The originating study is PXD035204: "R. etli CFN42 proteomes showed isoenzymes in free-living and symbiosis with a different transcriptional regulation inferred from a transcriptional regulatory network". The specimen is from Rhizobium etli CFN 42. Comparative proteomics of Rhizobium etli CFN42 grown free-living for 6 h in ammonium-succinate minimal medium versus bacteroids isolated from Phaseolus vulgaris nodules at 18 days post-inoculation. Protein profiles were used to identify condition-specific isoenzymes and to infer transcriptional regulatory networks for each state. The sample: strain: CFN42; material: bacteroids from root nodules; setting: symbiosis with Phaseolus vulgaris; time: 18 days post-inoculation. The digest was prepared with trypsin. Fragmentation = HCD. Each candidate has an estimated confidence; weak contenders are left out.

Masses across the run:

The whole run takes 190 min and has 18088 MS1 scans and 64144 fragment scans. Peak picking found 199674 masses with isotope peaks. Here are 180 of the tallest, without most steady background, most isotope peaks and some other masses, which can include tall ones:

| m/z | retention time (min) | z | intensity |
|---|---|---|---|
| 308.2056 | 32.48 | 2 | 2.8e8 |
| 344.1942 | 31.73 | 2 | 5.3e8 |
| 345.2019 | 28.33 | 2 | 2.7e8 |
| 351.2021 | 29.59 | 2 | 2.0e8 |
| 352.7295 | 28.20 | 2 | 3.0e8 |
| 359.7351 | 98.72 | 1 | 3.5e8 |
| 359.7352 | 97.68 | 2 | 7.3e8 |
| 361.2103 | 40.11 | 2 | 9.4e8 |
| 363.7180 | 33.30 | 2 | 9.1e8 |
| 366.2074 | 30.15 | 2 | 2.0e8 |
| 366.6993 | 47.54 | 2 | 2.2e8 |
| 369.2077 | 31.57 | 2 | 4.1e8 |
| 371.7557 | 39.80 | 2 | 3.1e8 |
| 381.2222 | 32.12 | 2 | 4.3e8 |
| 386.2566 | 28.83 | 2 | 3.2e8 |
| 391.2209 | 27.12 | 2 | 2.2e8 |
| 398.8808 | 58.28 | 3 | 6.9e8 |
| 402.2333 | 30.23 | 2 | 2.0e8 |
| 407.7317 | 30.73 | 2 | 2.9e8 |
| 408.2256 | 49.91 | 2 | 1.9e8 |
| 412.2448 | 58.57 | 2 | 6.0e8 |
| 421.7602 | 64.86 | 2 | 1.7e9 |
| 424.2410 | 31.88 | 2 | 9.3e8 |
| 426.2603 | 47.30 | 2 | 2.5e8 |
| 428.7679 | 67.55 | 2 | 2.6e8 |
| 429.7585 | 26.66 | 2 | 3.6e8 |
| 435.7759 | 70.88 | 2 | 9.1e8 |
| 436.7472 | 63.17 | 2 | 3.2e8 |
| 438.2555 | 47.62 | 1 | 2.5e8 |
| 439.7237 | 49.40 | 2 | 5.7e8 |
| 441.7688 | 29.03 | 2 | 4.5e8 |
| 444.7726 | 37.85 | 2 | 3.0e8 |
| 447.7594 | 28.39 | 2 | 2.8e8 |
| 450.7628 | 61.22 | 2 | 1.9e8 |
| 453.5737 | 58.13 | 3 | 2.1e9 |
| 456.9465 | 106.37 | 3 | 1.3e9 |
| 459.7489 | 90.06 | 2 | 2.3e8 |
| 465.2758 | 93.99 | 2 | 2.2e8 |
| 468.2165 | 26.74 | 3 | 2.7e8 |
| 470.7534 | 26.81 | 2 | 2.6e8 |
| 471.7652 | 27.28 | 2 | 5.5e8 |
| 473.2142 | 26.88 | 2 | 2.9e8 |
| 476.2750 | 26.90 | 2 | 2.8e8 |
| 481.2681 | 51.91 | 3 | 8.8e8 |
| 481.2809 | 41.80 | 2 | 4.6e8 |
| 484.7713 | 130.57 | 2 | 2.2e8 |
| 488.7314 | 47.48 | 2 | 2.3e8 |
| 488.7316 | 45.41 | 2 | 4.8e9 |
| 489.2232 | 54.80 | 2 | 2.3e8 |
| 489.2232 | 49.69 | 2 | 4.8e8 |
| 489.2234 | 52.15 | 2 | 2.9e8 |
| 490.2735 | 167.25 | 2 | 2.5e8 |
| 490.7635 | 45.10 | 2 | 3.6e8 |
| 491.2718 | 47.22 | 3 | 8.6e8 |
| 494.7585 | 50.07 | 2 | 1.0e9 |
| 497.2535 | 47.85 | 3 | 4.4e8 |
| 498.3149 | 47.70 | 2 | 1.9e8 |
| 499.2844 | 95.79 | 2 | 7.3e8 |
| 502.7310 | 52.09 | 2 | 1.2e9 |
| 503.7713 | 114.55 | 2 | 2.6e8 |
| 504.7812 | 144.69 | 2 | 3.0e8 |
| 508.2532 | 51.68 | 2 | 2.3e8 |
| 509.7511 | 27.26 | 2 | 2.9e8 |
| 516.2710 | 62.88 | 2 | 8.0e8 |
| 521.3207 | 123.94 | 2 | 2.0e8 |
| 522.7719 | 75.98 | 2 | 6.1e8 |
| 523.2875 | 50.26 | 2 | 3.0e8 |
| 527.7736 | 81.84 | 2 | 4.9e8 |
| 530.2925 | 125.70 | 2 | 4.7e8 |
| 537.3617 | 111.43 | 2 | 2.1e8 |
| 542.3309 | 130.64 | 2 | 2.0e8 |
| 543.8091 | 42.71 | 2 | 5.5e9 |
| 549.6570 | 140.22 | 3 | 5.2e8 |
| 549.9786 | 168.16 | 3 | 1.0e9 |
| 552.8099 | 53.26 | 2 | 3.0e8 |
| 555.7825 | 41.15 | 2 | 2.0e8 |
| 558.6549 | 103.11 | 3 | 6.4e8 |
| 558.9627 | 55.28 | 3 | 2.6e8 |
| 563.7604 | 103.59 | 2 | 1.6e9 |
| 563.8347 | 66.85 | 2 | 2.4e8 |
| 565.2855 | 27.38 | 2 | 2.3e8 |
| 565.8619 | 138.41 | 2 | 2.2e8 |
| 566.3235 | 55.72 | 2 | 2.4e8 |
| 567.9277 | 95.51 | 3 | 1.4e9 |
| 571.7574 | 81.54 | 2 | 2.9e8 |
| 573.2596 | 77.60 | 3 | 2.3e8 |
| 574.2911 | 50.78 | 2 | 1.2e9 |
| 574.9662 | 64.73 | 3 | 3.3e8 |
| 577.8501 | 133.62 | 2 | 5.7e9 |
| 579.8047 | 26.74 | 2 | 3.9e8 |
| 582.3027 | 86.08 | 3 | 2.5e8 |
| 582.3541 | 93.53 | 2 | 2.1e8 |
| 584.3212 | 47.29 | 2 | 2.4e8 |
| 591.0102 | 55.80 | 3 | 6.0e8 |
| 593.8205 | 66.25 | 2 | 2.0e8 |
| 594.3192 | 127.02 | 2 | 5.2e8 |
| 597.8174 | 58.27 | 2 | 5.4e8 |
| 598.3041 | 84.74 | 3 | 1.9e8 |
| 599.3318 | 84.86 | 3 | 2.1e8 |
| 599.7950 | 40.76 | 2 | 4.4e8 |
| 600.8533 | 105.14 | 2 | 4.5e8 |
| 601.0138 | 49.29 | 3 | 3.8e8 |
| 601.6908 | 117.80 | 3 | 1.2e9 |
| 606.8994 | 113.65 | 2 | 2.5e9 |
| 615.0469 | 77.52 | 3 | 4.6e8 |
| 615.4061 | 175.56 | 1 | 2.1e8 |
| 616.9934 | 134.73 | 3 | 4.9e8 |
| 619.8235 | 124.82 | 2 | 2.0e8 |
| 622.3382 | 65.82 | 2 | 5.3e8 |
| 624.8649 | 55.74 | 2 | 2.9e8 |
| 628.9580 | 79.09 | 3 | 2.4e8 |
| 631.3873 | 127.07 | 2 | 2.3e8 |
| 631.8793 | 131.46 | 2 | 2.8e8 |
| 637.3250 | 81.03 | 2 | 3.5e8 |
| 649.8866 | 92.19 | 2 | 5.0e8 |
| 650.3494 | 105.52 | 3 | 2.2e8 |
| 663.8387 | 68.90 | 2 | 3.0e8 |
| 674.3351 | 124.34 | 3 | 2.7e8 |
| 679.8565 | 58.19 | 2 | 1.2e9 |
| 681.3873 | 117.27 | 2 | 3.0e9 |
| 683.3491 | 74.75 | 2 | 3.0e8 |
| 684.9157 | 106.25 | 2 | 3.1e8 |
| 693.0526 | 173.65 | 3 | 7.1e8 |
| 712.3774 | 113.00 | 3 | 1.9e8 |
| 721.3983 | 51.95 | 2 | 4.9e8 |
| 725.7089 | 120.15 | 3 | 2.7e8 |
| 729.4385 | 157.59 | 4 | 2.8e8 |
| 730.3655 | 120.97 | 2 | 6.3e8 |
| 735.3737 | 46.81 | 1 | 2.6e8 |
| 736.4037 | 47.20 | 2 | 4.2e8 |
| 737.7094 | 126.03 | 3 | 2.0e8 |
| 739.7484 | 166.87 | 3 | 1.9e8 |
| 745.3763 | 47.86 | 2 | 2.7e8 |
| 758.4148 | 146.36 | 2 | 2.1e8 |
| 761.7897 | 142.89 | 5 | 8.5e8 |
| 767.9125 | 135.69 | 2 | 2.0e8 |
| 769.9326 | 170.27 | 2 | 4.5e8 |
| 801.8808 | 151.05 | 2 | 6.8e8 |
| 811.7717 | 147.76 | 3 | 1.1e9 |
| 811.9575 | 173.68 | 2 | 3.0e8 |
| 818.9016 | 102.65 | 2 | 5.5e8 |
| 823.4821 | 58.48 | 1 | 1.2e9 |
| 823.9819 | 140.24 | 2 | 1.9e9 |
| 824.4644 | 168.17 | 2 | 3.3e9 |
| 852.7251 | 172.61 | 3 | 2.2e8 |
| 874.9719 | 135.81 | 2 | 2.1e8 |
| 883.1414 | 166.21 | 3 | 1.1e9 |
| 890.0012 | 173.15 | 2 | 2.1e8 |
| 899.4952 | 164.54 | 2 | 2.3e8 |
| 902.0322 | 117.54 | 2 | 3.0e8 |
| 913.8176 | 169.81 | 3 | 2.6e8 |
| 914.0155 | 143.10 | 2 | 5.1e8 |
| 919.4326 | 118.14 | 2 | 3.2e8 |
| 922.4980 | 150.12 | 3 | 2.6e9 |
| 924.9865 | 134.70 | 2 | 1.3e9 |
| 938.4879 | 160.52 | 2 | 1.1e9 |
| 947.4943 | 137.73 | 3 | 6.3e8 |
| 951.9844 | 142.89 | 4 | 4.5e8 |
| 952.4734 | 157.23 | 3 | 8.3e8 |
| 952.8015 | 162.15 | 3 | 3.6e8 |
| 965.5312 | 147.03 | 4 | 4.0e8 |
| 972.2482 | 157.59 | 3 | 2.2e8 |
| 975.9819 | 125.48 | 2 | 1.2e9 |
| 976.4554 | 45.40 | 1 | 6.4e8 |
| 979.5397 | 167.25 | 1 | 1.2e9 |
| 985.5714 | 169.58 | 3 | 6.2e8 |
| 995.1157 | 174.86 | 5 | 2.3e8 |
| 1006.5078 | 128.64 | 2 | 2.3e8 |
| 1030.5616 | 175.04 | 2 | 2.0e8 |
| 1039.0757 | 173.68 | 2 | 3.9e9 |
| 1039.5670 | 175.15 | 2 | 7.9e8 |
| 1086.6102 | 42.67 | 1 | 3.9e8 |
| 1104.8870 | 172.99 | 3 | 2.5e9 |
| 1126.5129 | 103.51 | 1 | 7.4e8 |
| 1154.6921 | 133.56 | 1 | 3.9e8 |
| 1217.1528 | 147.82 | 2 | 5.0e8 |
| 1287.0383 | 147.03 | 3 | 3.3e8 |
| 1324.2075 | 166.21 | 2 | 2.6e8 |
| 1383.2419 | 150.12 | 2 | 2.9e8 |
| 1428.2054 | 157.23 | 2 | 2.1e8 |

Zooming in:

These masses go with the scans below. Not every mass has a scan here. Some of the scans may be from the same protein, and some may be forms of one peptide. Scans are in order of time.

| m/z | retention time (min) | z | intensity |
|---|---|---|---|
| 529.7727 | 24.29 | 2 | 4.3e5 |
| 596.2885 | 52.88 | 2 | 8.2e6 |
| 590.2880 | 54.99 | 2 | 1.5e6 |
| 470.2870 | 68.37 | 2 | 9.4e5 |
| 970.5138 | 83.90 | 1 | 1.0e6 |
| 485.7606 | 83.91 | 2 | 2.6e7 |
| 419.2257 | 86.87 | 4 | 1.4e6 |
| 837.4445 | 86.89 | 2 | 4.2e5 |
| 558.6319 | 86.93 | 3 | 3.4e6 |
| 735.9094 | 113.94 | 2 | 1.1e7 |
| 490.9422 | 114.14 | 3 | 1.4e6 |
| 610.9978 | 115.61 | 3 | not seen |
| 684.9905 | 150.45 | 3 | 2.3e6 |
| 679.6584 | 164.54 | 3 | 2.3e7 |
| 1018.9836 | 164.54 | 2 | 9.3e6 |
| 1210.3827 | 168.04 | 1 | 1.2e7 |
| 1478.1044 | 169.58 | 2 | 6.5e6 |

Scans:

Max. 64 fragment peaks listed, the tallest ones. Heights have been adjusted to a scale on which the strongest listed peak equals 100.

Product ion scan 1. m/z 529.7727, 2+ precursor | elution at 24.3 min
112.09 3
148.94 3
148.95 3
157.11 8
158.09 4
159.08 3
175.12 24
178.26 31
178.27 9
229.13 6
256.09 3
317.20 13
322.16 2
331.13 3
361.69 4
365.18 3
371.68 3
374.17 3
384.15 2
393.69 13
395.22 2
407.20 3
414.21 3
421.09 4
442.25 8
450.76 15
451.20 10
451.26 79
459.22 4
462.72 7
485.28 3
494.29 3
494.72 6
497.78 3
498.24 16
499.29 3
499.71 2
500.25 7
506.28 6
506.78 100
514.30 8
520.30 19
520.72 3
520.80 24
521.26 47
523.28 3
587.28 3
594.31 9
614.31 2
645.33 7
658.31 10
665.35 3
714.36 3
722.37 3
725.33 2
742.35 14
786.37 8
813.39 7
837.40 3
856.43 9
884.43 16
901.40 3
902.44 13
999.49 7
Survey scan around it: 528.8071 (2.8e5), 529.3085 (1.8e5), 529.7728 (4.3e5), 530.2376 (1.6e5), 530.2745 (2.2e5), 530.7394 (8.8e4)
Fragment matches: y1 = 175.12 | y3 = 317.20 | y6 = 645.33 | y8 = 902.44 | b3 = 414.21 | b6 = 742.35 | b6++ = 371.68 | b7 = 813.39 | b7++ = 407.20 | b8 = 884.43 | y1-H2O = 157.11 | y1-NH3 = 158.09 | y2-NH3 = 229.13 | b6-NH3 = 725.33 | a6 = 714.36 | a8 = 856.43 | precursor-NH3++ = 521.26 | imm(R-NH3) = 112.09
What it could be:
- RQEAQEAAR (confident, 98%)
From: S-adenosylmethionine: 2-demethylmenaquinone methyltransferase protein (menG, Q2K1M4)
Probable second peptide in the scan: ASDGAAQHM(ox)R, charge 2, m/z 530.24; its peaks: b2 = 159.08 | y2 = 322.16 | b4 = 331.13 | y3 = 459.22 | y4 = 587.28 | y5 = 658.31 | y7 = 786.37 | y8 = 901.40

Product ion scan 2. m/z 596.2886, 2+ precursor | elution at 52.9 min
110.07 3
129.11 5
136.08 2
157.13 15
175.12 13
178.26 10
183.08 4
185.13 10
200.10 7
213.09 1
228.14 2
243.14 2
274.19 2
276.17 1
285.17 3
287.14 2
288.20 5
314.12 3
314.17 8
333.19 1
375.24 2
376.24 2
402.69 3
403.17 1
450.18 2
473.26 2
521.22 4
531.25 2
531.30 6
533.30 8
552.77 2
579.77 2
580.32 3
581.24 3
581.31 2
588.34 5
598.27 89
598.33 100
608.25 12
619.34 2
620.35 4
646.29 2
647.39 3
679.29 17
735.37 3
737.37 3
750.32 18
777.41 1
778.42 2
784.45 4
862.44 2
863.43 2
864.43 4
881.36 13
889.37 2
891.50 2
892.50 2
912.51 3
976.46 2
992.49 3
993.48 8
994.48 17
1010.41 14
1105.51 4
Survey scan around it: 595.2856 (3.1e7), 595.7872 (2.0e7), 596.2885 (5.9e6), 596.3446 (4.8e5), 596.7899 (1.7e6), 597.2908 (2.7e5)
Fragment matches: no assignments
What it could be: not identified

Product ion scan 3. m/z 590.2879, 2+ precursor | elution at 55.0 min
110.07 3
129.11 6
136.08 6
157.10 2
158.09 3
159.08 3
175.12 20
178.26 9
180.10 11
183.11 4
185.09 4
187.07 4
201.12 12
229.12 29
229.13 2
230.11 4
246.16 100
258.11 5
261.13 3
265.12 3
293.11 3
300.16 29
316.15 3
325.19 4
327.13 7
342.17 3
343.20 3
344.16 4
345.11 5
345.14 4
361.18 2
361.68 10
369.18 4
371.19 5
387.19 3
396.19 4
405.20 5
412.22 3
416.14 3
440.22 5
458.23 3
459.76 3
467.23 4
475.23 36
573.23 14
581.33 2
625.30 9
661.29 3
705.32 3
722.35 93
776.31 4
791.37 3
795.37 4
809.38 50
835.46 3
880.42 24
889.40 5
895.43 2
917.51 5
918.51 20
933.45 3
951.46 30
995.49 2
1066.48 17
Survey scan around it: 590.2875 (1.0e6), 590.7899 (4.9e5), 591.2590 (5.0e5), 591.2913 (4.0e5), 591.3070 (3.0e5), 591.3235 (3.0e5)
Fragment matches: y1 = 175.12 | y3 = 467.23 | y5 = 625.30 | y6 = 722.35 | y6++ = 361.68 | y7 = 809.38 | y7++ = 405.20 | y8 = 880.42 | y9 = 951.46 | y10 = 1066.48 | b2 = 229.12 | b3 = 300.16 | b4 = 371.19 | b5 = 458.23 | y1-NH3 = 158.09 | y6-NH3 = 705.32 | y7-H2O = 791.37 | y7-H2O++ = 396.19 | y9-H2O = 933.45 | b5-H2O = 440.22 | a2 = 201.12 | a4 = 343.20 | int(SP-CO) = 157.10 | int(AS) = 159.08 | int(SP) = 185.09 | int(DA) = 187.07 | int(AAS) = 230.11 | int(DAA) = 258.11 | int(TY) = 265.12 | int(YE) = 293.11 | int(DAAS) = 345.14 | imm(Y) = 136.08
What it could be:
- LDAASPGTYER (confident, 99%)
From: Probable amino acid ABC transporter, substrate-binding protein (RHE_CH02293, Q2K7W3)

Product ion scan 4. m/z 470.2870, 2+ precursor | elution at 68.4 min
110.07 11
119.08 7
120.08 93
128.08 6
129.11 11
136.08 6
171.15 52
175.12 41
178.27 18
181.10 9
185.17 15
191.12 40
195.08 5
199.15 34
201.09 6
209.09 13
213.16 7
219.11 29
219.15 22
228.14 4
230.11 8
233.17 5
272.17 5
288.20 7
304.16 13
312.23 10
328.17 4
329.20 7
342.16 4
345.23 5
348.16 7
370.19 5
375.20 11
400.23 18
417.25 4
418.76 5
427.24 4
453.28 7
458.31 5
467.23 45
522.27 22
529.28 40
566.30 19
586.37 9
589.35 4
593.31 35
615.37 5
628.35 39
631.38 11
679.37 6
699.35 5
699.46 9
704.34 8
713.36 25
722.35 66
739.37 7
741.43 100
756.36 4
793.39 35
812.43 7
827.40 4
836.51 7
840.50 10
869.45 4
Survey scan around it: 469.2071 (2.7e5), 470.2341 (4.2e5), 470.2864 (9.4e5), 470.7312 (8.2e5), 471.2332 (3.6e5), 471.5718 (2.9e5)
Fragment matches: y1 = 175.12 | y2 = 272.17 | y3 = 329.20 | y4 = 400.23 | y5 = 529.28 | y6 = 628.35 | y7 = 741.43 | y8 = 840.50 | b2 = 199.15 | b3 = 312.23 | a2 = 171.15
What it could be:
- VVLVEAGPR (confident, 99%)
From: NADH:ubiquinone reductase (non-electrogenic) (ndhch, Q2K6K7)
Probable second peptide in the scan: FAEAFAER, charge 2, m/z 470.73; its peaks: b2 = 219.11 | y2 = 304.16 | b3 = 348.16 | y3 = 375.20 | y4 = 522.27 | y5 = 593.31 | y6 = 722.35 | y7 = 793.39

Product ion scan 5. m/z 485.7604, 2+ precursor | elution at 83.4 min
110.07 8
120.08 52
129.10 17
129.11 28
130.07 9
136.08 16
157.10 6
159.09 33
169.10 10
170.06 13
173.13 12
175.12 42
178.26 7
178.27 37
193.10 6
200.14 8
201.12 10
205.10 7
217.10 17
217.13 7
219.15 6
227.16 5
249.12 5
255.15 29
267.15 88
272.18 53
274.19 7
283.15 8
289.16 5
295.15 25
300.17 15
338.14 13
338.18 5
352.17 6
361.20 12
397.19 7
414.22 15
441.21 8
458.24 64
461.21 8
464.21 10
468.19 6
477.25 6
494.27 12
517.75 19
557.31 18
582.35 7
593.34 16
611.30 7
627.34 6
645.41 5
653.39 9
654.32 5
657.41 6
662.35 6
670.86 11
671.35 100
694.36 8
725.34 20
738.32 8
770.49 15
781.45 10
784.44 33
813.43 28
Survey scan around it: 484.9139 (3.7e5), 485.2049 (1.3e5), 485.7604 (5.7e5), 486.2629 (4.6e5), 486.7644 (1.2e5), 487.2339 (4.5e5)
Fragment matches: y1 = 175.12 | y4 = 458.24 | y5 = 557.31 | y6 = 671.35 | y7 = 784.44 | b2 = 300.17 | b3 = 414.22 | y4-NH3 = 441.21 | y6-NH3 = 654.32 | b3-NH3 = 397.19 | a2 = 272.18 | precursor-NH3++ = 477.25 | imm(W) = 159.09
What it could be:
- WLNVPADR (confident, 99%)
From: NADH:ubiquinone reductase (non-electrogenic) (ndhch, Q2K6K7)

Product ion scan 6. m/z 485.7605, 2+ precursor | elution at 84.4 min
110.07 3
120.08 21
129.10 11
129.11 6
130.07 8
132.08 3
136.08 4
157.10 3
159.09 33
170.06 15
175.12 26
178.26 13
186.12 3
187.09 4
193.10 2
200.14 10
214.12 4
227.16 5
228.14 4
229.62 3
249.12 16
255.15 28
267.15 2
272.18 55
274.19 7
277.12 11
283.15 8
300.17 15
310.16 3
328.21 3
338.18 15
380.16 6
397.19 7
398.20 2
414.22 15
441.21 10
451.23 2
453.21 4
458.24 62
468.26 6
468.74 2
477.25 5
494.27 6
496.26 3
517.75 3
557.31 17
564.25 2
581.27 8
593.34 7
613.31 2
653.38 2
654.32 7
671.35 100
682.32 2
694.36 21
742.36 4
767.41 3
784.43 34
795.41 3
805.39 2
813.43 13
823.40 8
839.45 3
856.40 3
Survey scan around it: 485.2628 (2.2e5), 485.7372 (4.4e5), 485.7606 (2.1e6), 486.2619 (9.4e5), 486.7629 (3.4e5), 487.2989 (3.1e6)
The same precursor as scan 5. Shared peaks include that scan's b2, b3, y1, y4, y5, y6 and y7.
Fragment matches: y1 = 175.12 | y4 = 458.24 | y4++ = 229.62 | y5 = 557.31 | y6 = 671.35 | y7 = 784.43 | b2 = 300.17 | b3 = 414.22 | y4-NH3 = 441.21 | y6-NH3 = 654.32 | y7-NH3 = 767.41 | b3-NH3 = 397.19 | b4-NH3 = 496.26 | a2 = 272.18 | precursor-NH3++ = 477.25 | int(NV-CO) = 186.12 | int(NV) = 214.12 | int(LN) = 228.14 | imm(W) = 159.09
What it could be:
- WLNVPADR (confident, 99%)
From: NADH:ubiquinone reductase (non-electrogenic) (ndhch, Q2K6K7)

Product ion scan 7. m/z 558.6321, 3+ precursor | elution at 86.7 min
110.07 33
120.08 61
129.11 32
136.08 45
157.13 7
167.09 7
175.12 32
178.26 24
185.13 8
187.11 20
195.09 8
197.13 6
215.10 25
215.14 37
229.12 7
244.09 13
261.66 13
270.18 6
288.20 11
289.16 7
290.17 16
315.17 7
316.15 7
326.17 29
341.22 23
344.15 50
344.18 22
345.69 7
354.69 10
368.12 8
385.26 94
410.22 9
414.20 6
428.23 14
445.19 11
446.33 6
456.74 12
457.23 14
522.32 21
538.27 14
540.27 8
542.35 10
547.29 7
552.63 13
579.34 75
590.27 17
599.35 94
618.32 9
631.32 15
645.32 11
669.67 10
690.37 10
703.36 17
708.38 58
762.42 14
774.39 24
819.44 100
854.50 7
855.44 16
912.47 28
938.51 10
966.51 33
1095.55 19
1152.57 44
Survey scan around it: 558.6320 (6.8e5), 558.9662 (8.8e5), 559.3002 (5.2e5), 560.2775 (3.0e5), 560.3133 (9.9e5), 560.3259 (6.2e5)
Fragment matches: y1 = 175.12 | y2 = 288.20 | y3 = 385.26 | y4 = 522.32 | y4++ = 261.66 | y5 = 579.34 | y5++ = 290.17 | y6 = 708.38 | y6++ = 354.69 | y7 = 855.44 | y7++ = 428.23 | y8 = 912.47 | y8++ = 456.74 | y9++ = 538.27 | b5 = 599.35 | b6 = 762.42 | b7 = 819.44 | b7++ = 410.22 | b8 = 966.51 | b9 = 1095.55 | b10 = 1152.57 | b11++ = 645.32 | y6-H2O = 690.37 | y6-H2O++ = 345.69 | a8 = 938.51 | precursor-H2O+++ = 552.63 | int(GH-CO) = 167.09 | int(GH) = 195.09 | int(LT-H2O) = 197.13 | int(LT) = 215.14 | imm(H) = 110.07 | imm(F) = 120.08 | imm(Y) = 136.08
What it could be:
- RILTDYGFEGHPLR (confident, 99%)
From: NADH-quinone oxidoreductase subunit C (nuoC, Q2K9T3) (or a close relative)

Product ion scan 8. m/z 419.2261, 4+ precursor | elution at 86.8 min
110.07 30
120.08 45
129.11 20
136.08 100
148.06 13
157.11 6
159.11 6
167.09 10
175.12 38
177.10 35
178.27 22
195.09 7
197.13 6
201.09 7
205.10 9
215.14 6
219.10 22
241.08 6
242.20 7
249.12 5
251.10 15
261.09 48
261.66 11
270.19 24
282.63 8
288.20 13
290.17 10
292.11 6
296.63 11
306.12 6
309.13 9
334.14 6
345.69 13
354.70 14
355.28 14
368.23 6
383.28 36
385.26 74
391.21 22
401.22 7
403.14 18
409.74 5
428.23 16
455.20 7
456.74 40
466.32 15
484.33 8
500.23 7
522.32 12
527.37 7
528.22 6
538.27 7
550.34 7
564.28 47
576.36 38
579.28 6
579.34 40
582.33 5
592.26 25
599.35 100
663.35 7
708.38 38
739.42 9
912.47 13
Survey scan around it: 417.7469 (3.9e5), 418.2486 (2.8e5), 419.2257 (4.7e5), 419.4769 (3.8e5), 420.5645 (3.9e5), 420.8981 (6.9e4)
The same neutral mass as scan 7, in a different charge state and at about the same time. Recurring here: scan 7's y5, y5++, y6, y6++, y7++, y8, y8++ and y9++.
Fragment matches: y1 = 175.12 | y2 = 288.20 | y3 = 385.26 | y4 = 522.32 | y4++ = 261.66 | y5 = 579.34 | y5++ = 290.17 | y6 = 708.38 | y6++ = 354.70 | y7++ = 428.23 | y8 = 912.47 | y8++ = 456.74 | y9++ = 538.27 | b2 = 270.19 | b3 = 383.28 | b4 = 484.33 | b5 = 599.35 | y1-H2O = 157.11 | y3-NH3 = 368.23 | y6-H2O++ = 345.69 | b4-H2O = 466.32 | b5-NH3 = 582.33 | b7-H2O++ = 401.22 | a2 = 242.20 | a3 = 355.28 | int(GH-CO) = 167.09 | int(GF-CO) = 177.10 | int(GH) = 195.09 | int(LT-H2O) = 197.13 | int(GF) = 205.10 | int(LT) = 215.14 | int(GFE) = 334.14 | imm(H) = 110.07 | imm(F) = 120.08 | imm(Y) = 136.08
What it could be:
- RILTDYGFEGHPLR (confident, 99%)
From: NADH-quinone oxidoreductase subunit C (nuoC, Q2K9T3) (or a close relative)

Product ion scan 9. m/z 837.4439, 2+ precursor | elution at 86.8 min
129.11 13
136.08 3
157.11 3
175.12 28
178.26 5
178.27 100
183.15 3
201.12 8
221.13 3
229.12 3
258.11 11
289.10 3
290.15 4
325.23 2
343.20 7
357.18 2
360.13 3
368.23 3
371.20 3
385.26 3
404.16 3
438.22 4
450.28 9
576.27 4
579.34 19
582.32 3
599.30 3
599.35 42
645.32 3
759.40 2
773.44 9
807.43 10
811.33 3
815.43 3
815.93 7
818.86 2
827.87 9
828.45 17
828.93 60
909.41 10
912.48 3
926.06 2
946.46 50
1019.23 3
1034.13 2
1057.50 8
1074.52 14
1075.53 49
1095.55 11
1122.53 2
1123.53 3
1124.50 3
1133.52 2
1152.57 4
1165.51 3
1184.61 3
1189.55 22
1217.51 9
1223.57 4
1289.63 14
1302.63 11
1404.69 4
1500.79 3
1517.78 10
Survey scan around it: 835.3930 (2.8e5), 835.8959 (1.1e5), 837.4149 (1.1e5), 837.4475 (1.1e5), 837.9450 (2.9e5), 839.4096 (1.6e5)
The same neutral mass as scan 7, in a different charge state and at about the same time. Recurring here: scan 7's b5, b9, b10, b11++, y1, y3, y5 and y8.
Fragment matches: y1 = 175.12 | y3 = 385.26 | y5 = 579.34 | y8 = 912.48 | y9 = 1075.53 | y12 = 1404.69 | y13 = 1517.78 | y13++ = 759.40 | b5 = 599.35 | b9 = 1095.55 | b10 = 1152.57 | b11 = 1289.63 | b11++ = 645.32 | y1-H2O = 157.11 | y3-NH3 = 368.23 | b5-NH3 = 582.32 | precursor-H2O++ = 828.45 | precursor-NH3++ = 828.93 | imm(Y) = 136.08
What it could be:
- RILTDYGFEGHPLR (confident, 99%)
From: NADH-quinone oxidoreductase subunit C (nuoC, Q2K9T3) (or a close relative)

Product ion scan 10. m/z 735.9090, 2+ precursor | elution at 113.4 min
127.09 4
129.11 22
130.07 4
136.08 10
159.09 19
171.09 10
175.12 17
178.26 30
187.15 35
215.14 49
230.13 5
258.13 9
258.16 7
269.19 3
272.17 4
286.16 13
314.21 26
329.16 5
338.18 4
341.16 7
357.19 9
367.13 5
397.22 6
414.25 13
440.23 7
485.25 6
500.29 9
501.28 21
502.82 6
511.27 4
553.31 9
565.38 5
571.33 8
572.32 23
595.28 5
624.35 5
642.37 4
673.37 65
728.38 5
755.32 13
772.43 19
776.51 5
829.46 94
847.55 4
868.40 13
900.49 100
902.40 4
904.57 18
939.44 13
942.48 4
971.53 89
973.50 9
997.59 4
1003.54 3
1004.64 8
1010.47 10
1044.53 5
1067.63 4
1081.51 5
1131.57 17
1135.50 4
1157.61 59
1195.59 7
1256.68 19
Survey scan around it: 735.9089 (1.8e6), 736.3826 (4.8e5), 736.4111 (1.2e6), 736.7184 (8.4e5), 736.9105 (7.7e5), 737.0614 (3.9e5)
Fragment matches: y1 = 175.12 | y4 = 414.25 | y5 = 501.28 | y6 = 572.32 | y7 = 673.37 | y8 = 772.43 | y9 = 829.46 | y10 = 900.49 | y11 = 971.53 | y12 = 1157.61 | y13 = 1256.68 | b2 = 215.14 | b3 = 314.21 | b4 = 500.29 | b5 = 571.33 | b6 = 642.37 | y4-NH3 = 397.22 | b5-H2O = 553.31 | b6-H2O = 624.35 | a2 = 187.15 | int(WA-CO) = 230.13 | int(WA) = 258.13 | int(VW-CO) = 258.16 | int(VW) = 286.16 | int(WAA) = 329.16 | int(VWA) = 357.19 | imm(W) = 159.09
What it could be:
- TIVWAAGVTASPAAR (confident, 99%)
From: NADH:ubiquinone reductase (non-electrogenic) (ndhch, Q2K6K7)

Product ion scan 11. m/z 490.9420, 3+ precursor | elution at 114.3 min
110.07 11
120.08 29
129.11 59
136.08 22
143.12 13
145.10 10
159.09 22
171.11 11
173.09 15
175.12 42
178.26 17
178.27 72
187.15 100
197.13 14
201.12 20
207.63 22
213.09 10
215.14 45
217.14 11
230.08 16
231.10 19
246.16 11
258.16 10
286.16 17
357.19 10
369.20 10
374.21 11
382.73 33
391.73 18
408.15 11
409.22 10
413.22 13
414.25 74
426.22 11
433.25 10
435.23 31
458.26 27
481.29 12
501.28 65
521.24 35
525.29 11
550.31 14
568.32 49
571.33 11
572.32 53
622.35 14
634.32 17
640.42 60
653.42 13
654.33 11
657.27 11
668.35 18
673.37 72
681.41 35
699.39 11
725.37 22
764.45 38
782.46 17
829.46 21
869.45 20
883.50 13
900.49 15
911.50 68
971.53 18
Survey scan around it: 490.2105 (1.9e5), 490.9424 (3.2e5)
Same neutral mass as scan 10, in a different charge state. The peaks in common include scan 10's y1, y4, y5, y6, y7, y9, y10 and y11.
Fragment matches: y1 = 175.12 | y2 = 246.16 | y4 = 414.25 | y4++ = 207.63 | y5 = 501.28 | y6 = 572.32 | y7 = 673.37 | y9 = 829.46 | y10 = 900.49 | y11 = 971.53 | b2 = 215.14 | b5 = 571.33 | b7 = 699.39 | b2-H2O = 197.13 | a2 = 187.15 | int(VWA) = 357.19 | imm(W) = 159.09
What it could be:
- TIVWAAGVTASPAAR (confident, 99%)
From: NADH:ubiquinone reductase (non-electrogenic) (ndhch, Q2K6K7)

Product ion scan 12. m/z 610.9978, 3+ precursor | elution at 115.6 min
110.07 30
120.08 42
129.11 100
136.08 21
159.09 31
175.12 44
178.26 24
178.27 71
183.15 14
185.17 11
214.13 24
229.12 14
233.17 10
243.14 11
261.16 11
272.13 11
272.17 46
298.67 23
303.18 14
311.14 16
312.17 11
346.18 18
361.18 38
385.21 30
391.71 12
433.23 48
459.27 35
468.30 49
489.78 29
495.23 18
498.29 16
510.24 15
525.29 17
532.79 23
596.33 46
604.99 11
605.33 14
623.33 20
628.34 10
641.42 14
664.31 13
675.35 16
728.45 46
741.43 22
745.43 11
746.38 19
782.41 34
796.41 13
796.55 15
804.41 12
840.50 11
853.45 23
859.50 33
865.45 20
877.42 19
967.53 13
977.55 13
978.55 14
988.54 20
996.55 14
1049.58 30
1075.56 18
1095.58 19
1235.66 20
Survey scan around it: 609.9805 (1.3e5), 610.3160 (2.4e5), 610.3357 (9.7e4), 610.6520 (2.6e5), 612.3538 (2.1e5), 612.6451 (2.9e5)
Fragment matches: y1 = 175.12 | y3 = 346.18 | y4 = 459.27 | y5 = 596.33 | y5++ = 298.67 | y6 = 782.41 | y6++ = 391.71 | y7 = 853.45 | y9 = 1095.58 | b4 = 510.24 | b5 = 623.33 | b5++ = 312.17 | b7 = 865.45 | b7++ = 433.23 | b8++ = 489.78 | b9 = 1049.58 | b9++ = 525.29 | b10 = 1235.66 | precursor-H2O+++ = 604.99 | precursor-NH3+++ = 605.33 | imm(H) = 110.07 | imm(W) = 159.09
What it could be:
- DRTHLIELAWHLGNR (confident, 99%)
From: Urease accessory protein UreE (ureE, Q2K520)

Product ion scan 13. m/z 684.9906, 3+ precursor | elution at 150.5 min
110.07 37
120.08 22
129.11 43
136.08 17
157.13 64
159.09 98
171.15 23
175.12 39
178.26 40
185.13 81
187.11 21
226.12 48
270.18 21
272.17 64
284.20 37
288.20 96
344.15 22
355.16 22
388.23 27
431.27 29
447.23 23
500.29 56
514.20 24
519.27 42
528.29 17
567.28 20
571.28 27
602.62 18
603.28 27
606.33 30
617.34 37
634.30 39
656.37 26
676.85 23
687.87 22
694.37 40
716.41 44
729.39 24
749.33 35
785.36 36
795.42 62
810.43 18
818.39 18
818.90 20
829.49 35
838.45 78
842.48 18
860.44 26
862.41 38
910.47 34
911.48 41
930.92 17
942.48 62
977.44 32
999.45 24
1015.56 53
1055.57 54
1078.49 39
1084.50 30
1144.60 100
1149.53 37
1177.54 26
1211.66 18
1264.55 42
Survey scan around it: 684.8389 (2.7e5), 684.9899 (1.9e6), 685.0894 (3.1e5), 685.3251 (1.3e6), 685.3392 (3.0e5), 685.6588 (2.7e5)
Fragment matches: y1 = 175.12 | y2 = 288.20 | y4 = 500.29 | y6 = 694.37 | y7 = 795.42 | y8 = 942.48 | y9 = 1055.57 | y9++ = 528.29 | y11 = 1211.66 | y11++ = 606.33 | y12++ = 687.87 | y14++ = 818.90 | b4-H2O = 514.20 | b16-H2O++ = 930.92 | int(GVL) = 270.18 | imm(H) = 110.07 | imm(F) = 120.08 | imm(Y) = 136.08 | imm(W) = 159.09
What it could be:
- ETWDM(ox)YGVLFTGHPDLR (confident, 99%)
From: NADH-quinone oxidoreductase subunit C (nuoC, Q2K9T3) (or a close relative)

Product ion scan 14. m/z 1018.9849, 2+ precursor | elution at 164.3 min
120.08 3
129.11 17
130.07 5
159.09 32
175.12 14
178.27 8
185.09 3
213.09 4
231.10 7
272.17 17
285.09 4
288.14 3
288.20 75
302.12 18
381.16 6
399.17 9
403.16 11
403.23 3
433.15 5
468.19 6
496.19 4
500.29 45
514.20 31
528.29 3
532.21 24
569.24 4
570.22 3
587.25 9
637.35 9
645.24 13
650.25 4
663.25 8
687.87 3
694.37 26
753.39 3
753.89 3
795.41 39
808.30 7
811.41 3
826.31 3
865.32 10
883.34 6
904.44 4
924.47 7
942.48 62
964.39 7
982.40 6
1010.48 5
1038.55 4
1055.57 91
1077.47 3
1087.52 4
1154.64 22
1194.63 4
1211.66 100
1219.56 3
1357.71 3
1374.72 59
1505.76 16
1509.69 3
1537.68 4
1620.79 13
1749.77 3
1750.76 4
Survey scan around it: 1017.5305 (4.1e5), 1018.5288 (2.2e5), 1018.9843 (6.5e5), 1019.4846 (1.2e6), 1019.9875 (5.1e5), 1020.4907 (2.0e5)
Against scan 13, this peptide measures about 15.99 Da lighter. The peaks in common include that scan's y4, y6, y7, y8, y9, y9++, y11 and y12++.
Fragment matches: y1 = 175.12 | y2 = 288.20 | y3 = 403.23 | y4 = 500.29 | y5 = 637.35 | y6 = 694.37 | y7 = 795.41 | y8 = 942.48 | y9 = 1055.57 | y9++ = 528.29 | y10 = 1154.64 | y11 = 1211.66 | y12 = 1374.72 | y12++ = 687.87 | y13 = 1505.76 | y13++ = 753.39 | y14 = 1620.79 | b2 = 231.10 | b4 = 532.21 | b5 = 663.25 | b6 = 826.31 | b7 = 883.34 | b8 = 982.40 | b13 = 1537.68 | b15 = 1749.77 | y8-H2O = 924.47 | y9-NH3 = 1038.55 | y11-NH3 = 1194.63 | b2-H2O = 213.09 | b3-H2O = 399.17 | b4-H2O = 514.20 | b5-H2O = 645.24 | b6-H2O = 808.30 | b7-H2O = 865.32 | b8-H2O = 964.39 | b9-H2O = 1077.47 | a13 = 1509.69 | precursor-NH3++ = 1010.48 | int(TW) = 288.14 | int(WD) = 302.12 | int(TWD) = 403.16 | int(WDM) = 433.15 | imm(F) = 120.08 | imm(W) = 159.09 | y13++ 13C = 753.89 | b15 13C = 1750.76
What it could be:
- ETWDMYGVLFTGHPDLR (confident, 99%)
From: NADH-quinone oxidoreductase subunit C (nuoC, Q2K9T3) (or a close relative)

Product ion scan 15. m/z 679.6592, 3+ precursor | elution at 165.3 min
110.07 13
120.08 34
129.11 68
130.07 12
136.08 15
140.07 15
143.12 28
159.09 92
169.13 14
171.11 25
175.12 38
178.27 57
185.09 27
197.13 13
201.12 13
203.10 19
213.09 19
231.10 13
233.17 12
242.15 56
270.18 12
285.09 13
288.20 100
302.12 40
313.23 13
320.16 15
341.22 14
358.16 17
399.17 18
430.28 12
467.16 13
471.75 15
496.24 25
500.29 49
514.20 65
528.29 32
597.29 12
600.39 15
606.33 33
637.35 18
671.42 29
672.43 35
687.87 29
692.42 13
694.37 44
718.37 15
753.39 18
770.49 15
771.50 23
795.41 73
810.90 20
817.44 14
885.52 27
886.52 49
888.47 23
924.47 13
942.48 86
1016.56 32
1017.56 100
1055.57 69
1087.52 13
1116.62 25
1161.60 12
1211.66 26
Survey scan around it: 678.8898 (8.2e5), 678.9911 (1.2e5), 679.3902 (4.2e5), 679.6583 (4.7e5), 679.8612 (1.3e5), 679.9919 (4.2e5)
Same neutral mass as scan 14, in a different charge state. Shared peaks include that scan's y6, y7, y8, y9, y9++, y11, y12++ and y13++.
Fragment matches: y1 = 175.12 | y2 = 288.20 | y4 = 500.29 | y5 = 637.35 | y6 = 694.37 | y7 = 795.41 | y8 = 942.48 | y8++ = 471.75 | y9 = 1055.57 | y9++ = 528.29 | y11 = 1211.66 | y11++ = 606.33 | y12++ = 687.87 | y13++ = 753.39 | y14++ = 810.90 | b2 = 231.10 | y8-H2O = 924.47 | b2-H2O = 213.09 | b3-H2O = 399.17 | b4-H2O = 514.20 | a2 = 203.10 | int(GVL) = 270.18 | int(WD) = 302.12 | int(YGV) = 320.16 | int(DMYG) = 467.16 | imm(H) = 110.07 | imm(F) = 120.08 | imm(Y) = 136.08 | imm(W) = 159.09
What it could be:
- ETWDMYGVLFTGHPDLR (confident, 99%)
From: NADH-quinone oxidoreductase subunit C (nuoC, Q2K9T3) (or a close relative)

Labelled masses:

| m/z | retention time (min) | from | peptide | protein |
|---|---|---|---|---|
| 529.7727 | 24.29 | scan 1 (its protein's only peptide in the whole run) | RQEAQEAAR | menG (rests on one peptide) |
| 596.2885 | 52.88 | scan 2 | not assigned | - |
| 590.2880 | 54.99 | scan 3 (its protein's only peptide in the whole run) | LDAASPGTYER | Probable amino acid ABC transporter, substrate-binding protein (Q2K7W3) (rests on one peptide) |
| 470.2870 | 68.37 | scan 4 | VVLVEAGPR | ndhch |
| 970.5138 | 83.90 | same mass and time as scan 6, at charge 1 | WLNVPADR | ndhch |
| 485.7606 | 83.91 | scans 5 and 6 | WLNVPADR | ndhch |
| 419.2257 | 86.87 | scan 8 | RILTDYGFEGHPLR | nuoC (or a close relative) |
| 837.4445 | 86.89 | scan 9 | RILTDYGFEGHPLR | nuoC (or a close relative) |
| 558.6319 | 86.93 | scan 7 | RILTDYGFEGHPLR | nuoC (or a close relative) |
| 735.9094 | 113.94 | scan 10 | TIVWAAGVTASPAAR | ndhch |
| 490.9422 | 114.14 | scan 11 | TIVWAAGVTASPAAR | ndhch |
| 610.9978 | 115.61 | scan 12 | DRTHLIELAWHLGNR | ureE |
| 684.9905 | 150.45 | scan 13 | ETWDM(ox)YGVLFTGHPDLR | nuoC (or a close relative) |
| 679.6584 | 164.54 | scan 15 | ETWDMYGVLFTGHPDLR | nuoC (or a close relative) |
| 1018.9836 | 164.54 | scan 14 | ETWDMYGVLFTGHPDLR | nuoC (or a close relative) |
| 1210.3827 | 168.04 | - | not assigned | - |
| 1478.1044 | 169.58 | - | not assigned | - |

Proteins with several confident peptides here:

- Scans 4, 5, 6, 10 and 11: 3 peptides of NADH:ubiquinone reductase (non-electrogenic) (ndhch, Q2K6K7). These scans cover residues 197-205 and 254-276 of its 421 residues.
- Scans 7, 8, 9, 13, 14 and 15: 2 peptides of NADH-quinone oxidoreductase subunit C (nuoC, Q2K9T3). These scans cover residues 115-145 of its 200 residues. Each could also come from a close relative.